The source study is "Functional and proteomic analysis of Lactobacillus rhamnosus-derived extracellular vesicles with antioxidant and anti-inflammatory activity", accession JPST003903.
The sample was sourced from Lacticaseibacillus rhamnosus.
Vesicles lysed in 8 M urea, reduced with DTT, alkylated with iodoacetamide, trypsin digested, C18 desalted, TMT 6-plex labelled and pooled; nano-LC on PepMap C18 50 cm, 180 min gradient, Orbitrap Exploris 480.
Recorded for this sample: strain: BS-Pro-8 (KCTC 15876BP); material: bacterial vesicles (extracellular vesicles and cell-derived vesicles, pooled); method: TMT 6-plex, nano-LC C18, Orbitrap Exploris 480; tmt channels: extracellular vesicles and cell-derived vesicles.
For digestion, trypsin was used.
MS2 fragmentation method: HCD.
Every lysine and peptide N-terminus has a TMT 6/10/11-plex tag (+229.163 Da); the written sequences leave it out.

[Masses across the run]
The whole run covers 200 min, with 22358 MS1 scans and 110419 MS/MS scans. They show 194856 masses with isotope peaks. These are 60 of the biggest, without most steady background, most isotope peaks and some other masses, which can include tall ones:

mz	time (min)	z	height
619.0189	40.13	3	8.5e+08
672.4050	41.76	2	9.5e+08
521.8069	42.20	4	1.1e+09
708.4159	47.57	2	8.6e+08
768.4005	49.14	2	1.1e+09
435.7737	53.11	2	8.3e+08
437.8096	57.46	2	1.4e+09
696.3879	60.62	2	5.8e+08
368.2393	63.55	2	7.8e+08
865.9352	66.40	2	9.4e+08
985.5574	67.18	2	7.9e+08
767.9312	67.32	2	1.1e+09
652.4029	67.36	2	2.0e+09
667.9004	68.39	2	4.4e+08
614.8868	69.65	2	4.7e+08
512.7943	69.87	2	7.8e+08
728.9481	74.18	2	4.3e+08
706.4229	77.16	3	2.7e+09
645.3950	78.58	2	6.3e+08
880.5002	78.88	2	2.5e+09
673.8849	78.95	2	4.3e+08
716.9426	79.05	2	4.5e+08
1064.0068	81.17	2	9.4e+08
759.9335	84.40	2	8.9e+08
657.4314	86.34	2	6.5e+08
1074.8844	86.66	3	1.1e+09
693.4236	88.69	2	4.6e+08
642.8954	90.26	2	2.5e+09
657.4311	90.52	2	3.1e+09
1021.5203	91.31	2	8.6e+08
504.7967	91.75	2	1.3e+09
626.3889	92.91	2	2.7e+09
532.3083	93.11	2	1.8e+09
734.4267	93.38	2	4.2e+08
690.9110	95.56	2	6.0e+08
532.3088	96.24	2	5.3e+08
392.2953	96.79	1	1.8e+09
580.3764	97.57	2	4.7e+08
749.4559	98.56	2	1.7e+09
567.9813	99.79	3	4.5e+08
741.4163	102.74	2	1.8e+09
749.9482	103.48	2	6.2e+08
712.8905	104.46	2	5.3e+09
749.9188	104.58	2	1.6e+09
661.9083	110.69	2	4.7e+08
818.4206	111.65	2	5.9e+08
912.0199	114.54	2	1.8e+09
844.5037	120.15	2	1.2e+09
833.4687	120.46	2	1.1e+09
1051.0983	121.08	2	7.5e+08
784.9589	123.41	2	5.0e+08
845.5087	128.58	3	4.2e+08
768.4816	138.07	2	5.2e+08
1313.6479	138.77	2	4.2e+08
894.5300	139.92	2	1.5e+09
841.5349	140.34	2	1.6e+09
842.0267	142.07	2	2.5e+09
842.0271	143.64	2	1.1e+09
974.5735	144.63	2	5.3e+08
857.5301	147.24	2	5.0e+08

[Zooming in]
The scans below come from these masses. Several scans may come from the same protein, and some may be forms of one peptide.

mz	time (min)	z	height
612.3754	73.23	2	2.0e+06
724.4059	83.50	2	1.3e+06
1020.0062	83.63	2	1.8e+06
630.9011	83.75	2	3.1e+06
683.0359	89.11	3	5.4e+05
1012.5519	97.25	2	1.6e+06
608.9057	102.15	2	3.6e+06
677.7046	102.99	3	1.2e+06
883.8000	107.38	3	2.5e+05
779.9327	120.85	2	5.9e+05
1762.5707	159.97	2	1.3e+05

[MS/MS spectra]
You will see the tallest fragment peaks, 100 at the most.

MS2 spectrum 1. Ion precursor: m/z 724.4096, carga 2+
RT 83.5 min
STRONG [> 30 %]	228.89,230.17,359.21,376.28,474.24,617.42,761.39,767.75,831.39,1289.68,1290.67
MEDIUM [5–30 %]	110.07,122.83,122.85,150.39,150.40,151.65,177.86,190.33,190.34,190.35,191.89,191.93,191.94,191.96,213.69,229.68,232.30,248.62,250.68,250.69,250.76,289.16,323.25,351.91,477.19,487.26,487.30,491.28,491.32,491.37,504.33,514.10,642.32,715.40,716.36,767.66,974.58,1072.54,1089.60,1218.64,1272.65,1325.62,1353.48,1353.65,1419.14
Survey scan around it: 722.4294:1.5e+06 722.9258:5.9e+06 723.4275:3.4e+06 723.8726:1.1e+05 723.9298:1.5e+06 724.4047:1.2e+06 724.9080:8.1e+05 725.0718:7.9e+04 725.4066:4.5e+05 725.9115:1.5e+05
Best match: EDLEDLQK - secure
Protein: Peptide chain release factor 1 (prfA, A0A180AVV9)
Peaks accounted for:
  230.17 tag ion
  474.24 b2
  831.39 b5
  617.42 y3
  376.28 y1
  359.21 b1
  974.58 y6
  715.40 prec-18^2
  1089.60 y7
  1072.54 b7
  716.36 b4
  504.33 y2

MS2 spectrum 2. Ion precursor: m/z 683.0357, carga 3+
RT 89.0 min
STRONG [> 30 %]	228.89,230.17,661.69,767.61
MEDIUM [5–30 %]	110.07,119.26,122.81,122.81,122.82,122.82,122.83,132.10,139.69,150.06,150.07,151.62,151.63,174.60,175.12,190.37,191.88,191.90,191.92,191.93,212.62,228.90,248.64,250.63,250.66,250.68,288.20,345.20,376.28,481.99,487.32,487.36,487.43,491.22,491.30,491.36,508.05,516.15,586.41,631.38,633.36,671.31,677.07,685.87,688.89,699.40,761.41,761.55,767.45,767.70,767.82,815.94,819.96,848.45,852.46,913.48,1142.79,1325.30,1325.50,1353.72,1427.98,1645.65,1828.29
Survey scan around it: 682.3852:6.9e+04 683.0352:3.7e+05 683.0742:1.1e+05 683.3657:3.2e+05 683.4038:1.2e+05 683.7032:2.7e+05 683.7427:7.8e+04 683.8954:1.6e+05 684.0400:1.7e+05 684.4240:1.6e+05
Best match: DPNDDKNIIM[Oxidation]EIR - probable
Protein: Peptide chain release factor 1 (prfA, A0A180AVV9)
Peaks accounted for:
  230.17 tag ion
  345.20 b1
  288.20 y2
  685.87 b8^2
  671.31 b4
  688.89 y9^2
  175.12 y1
  631.38 y8^2
  815.94 b10^2

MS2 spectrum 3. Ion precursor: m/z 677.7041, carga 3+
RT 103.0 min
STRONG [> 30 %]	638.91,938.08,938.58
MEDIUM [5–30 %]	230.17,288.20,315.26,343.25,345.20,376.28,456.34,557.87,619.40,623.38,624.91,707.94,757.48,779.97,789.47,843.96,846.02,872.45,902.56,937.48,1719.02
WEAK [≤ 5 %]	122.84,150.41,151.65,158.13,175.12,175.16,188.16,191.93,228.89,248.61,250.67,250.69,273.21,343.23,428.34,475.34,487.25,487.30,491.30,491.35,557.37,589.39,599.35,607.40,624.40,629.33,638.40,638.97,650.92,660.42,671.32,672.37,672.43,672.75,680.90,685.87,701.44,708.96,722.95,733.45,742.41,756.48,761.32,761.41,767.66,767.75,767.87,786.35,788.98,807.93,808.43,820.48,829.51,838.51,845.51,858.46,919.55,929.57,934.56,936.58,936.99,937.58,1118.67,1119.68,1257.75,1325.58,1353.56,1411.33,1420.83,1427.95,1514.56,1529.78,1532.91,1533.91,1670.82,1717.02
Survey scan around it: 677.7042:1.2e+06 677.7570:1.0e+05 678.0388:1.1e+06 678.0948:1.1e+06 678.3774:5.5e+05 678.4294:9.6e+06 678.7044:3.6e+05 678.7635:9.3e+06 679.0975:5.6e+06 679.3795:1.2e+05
Relative to scan 2, the neutral mass is about 15.99 Da lighter. Recurring here: scan 2's b1, b4, b8^2, y1 and y2. Moved by the same mass, divided by the ion's charge: that scan's b10^2 to 807.93, y8^2 to 623.38, y9^2 to 680.90.
Best match: DPNDDKNIIMEIR - probable
Protein: Peptide chain release factor 1 (prfA, A0A180AVV9)
Peaks accounted for:
  230.17 tag ion
  288.20 y2
  843.96 y12^2
  345.20 b1
  623.38 y8^2
  872.45 b11^2
  175.12 y1
  685.87 b8^2
  671.32 b4
  680.90 y9^2
  742.41 b9^2
  629.33 b7^2
  786.35 b5
  808.43 b10^2 13C
  807.93 b10^2
Probably co-isolated: ILYGGSVKPANVK/3 at m/z 678.43, with y1 376.28, b2 456.34, y2 475.34, y3 589.39, b3 619.40, y4 660.42, b5 733.45, y5 757.48, b6 820.48, b7 919.55

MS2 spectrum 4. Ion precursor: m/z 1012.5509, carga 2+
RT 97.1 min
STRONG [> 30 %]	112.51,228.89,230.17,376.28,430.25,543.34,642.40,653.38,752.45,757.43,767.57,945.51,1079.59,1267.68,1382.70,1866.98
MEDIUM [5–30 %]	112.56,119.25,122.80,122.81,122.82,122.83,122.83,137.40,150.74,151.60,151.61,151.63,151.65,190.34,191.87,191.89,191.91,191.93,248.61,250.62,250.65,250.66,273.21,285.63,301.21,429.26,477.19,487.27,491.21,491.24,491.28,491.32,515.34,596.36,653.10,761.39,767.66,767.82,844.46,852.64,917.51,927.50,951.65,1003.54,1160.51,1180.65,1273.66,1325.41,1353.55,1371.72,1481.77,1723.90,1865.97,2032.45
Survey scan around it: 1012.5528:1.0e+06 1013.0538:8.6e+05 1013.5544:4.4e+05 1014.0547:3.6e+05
Best match: AEIVDSTPTEVGGYK - secure
Protein: Peptide chain release factor 1 (prfA, A0A180AVV9)
Peaks accounted for:
  1079.59 y8
  757.43 b5
  543.34 b3
  653.38 y4
  1267.68 y10
  430.25 b2
  230.17 tag ion
  642.40 b4
  945.51 b7
  752.45 y5
  1382.70 y11
  376.28 y1
  1003.54 prec-18^2
  844.46 b6
  1180.65 y9
  927.50 b7-18
  1481.77 y12
  1371.72 b11
  301.21 b1
  515.34 a3
  917.51 a7
  273.21 a1
  596.36 y3
  1723.90 y14

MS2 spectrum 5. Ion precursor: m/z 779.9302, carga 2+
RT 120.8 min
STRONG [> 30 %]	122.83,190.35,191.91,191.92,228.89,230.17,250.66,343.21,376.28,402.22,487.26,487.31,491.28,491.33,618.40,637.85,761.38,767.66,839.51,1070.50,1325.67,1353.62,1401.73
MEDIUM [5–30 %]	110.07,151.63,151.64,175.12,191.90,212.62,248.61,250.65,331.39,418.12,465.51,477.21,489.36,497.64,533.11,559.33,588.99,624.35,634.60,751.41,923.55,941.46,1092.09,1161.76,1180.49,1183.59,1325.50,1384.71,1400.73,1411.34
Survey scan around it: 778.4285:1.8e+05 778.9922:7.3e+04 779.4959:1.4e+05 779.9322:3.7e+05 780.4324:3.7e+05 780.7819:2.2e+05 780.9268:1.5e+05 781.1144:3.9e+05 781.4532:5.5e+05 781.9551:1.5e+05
Best match: GDSFSFAELK - probable
Protein: Lactose phosphotransferase system repressor (E6L36_13045, A0A0D6U9U9)
Peaks accounted for:
  230.17 tag ion
  402.22 b2
  376.28 y1
  1070.50 b8
  618.40 y3
  489.36 y2
  1183.59 b9
  941.46 b7
  923.55 y6

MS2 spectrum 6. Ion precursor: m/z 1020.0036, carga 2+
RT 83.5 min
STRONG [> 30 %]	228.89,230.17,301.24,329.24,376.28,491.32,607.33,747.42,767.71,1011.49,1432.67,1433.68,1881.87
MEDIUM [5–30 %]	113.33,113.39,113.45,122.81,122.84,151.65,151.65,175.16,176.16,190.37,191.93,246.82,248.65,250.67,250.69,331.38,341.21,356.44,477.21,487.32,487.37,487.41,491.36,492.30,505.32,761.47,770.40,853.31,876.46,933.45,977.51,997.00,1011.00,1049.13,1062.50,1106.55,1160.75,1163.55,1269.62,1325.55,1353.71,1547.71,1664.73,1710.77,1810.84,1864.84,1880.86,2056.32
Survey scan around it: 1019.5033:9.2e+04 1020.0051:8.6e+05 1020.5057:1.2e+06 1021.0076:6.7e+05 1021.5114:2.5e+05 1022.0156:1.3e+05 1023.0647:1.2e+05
Best match: VYDYYETENQEK - secure
Protein: Peptide chain release factor 1 (prfA, A0A180AVV9)
Peaks accounted for:
  230.17 tag ion
  607.33 b3
  329.24 b1
  1011.49 prec-17^2
  376.28 y1
  301.24 a1
  1433.68 y9 13C
  747.42 y4
  1432.67 y9
  1062.50 b6
  1710.77 y11
  492.30 b2
  1269.62 y8
  1011.00 prec-18^2
  977.51 y6
  505.32 y2
  770.40 b4
  933.45 b5
  1547.71 y10
  1106.55 y7
  876.46 y5
  1163.55 b7

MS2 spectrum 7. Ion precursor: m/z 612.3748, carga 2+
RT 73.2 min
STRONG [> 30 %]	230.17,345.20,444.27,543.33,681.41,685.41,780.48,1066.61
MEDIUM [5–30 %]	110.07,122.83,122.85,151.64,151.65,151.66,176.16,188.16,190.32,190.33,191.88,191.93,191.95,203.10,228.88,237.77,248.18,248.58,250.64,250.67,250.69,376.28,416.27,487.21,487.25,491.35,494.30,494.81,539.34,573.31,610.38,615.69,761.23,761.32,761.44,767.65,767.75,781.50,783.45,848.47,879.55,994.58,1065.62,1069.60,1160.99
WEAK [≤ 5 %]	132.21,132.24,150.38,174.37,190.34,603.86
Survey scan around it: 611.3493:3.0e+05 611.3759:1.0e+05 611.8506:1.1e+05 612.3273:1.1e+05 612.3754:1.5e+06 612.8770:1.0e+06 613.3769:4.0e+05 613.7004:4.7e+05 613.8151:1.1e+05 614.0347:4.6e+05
Best match: DVVAAYK - secure
Protein: Peptide chain release factor 1 (prfA, A0A180AVV9)
Peaks accounted for:
  345.20 b1
  230.17 tag ion
  681.41 y4
  685.41 b5
  543.33 b3
  780.48 y5
  444.27 b2
  539.34 y2
  376.28 y1
  610.38 y3
  879.55 y6
  416.27 a2
  848.47 b6
  603.86 prec-17^2

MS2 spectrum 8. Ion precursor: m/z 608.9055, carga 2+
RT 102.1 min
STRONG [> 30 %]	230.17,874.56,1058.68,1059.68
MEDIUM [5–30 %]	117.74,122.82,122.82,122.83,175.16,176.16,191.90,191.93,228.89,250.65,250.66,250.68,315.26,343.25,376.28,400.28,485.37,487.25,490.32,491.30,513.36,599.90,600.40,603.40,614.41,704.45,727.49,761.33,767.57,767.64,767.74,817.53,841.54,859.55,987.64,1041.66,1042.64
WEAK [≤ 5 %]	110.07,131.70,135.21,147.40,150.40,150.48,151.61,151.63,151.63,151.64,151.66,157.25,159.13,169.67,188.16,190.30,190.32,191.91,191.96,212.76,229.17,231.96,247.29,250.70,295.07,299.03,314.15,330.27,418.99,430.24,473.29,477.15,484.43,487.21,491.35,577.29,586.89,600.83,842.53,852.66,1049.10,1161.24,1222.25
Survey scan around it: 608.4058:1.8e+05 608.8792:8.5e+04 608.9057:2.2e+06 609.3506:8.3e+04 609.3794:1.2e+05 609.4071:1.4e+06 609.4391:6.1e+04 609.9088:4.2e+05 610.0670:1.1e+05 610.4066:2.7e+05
Best match: IGLTLNK - secure
Protein: Peptide chain release factor 1 (prfA, A0A180AVV9)
Peaks accounted for:
  230.17 tag ion
  874.56 y6
  343.25 b1
  315.26 a1
  490.32 y2
  704.45 y4
  513.36 b3
  614.41 b4
  376.28 y1
  400.28 b2
  603.40 y3
  727.49 b5
  485.37 a3
  841.54 b6
  600.40 prec-18^2 13C
  817.53 y5
  599.90 prec-18^2
  473.29 y2-17

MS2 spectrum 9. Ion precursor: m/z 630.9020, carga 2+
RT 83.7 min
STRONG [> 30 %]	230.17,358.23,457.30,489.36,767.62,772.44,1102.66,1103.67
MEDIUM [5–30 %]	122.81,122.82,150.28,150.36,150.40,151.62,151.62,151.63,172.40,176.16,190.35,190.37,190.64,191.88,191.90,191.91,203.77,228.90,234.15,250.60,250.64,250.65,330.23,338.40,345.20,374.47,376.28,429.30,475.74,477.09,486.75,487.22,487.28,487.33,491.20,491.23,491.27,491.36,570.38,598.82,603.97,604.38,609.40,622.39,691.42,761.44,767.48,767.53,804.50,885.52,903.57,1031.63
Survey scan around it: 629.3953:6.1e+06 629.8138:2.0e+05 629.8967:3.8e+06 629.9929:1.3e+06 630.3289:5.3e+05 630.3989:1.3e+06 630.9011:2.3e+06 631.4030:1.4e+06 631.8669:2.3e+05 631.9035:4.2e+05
Best match: QVLSDIK - secure
Protein: Peptide chain release factor 1 (prfA, A0A180AVV9)
Peaks accounted for:
  230.17 tag ion
  358.23 b1
  489.36 y2
  772.44 b5
  457.30 b2
  691.42 y4
  804.50 y5
  903.57 y6
  376.28 y1
  570.38 b3
  622.39 prec-17^2
  885.52 b6
  429.30 a2
  330.23 a1
  604.38 y3

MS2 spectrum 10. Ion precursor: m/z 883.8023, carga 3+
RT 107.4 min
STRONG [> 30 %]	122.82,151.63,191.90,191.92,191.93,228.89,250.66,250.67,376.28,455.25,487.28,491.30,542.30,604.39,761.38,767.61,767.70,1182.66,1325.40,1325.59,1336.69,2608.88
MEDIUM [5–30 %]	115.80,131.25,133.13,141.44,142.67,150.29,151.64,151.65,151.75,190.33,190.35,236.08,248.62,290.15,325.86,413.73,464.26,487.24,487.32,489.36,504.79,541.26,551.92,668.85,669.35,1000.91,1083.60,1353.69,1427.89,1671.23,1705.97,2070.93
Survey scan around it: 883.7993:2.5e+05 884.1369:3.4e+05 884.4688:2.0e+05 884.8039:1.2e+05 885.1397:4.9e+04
Best match: VHTSTATVGVMPEYDEVDLK - probable
Protein: Peptide chain release factor 1 (prfA, A0A180AVV9)
Peaks accounted for:
  542.30 b9^2
  455.25 b7-18^2
  1336.69 y9
  1182.66 b10
  604.39 y3
  376.28 y1
  1083.60 b9
  464.26 b7^2
  504.79 b8-18^2
  669.35 y9^2 13C
  668.85 y9^2
  489.36 y2
  413.73 b6^2

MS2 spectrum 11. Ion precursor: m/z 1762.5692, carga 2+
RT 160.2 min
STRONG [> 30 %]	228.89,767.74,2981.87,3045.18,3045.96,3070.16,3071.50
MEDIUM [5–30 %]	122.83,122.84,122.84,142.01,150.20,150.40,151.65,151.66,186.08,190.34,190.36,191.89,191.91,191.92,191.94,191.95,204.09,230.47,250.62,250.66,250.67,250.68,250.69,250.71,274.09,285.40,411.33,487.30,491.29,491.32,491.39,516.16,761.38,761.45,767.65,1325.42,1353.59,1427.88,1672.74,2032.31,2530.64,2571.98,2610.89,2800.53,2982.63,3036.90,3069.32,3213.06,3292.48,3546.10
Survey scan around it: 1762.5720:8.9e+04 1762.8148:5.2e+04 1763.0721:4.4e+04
Best match: unassigned

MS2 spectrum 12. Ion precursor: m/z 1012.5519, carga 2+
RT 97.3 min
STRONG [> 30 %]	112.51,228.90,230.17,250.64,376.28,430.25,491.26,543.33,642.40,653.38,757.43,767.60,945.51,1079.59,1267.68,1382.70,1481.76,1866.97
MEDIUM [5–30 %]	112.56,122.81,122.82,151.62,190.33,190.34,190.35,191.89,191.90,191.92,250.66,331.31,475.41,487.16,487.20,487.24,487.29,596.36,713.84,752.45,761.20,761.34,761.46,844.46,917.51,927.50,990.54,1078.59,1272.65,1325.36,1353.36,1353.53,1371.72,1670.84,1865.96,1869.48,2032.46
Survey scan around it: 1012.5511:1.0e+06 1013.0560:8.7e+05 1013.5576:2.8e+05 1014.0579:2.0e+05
Same precursor as scan 4 and at about the same time. Recurring here: scan 4's y1, y3, y4, y5, y8, y10, y11 and y12.
Best match: AEIVDSTPTEVGGYK - secure
Protein: Peptide chain release factor 1 (prfA, A0A180AVV9)
Peaks accounted for:
  1079.59 y8
  757.43 b5
  1267.68 y10
  430.25 b2
  653.38 y4
  543.33 b3
  945.51 b7
  230.17 tag ion
  1382.70 y11
  642.40 b4
  376.28 y1
  1481.76 y12
  1272.65 b10
  927.50 b7-18
  844.46 b6
  596.36 y3
  917.51 a7
  752.45 y5
  1371.72 b11

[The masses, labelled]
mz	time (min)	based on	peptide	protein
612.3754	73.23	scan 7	DVVAAYK	prfA
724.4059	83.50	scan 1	EDLEDLQK	prfA
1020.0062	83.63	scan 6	VYDYYETENQEK	prfA
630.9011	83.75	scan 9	QVLSDIK	prfA
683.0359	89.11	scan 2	DPNDDKNIIM[Oxidation]EIR	prfA
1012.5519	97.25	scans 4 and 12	AEIVDSTPTEVGGYK	prfA
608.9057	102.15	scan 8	IGLTLNK	prfA
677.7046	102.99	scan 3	DPNDDKNIIMEIR	prfA
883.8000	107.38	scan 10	VHTSTATVGVMPEYDEVDLK	prfA
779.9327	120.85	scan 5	GDSFSFAELK	Lactose phosphotransferase system repressor (A0A0D6U9U9)
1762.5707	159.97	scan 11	no label	-

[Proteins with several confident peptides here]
- Scans 1, 2, 3, 4, 6, 7, 8, 9, 10 and 12: 8 peptides of Peptide chain release factor 1 (prfA, A0A180AVV9). These scans cover residues 46-52, 56-62, 82-89, 106-118, 148-162, 198-217, 279-290 and 323-329 of its 359 residues.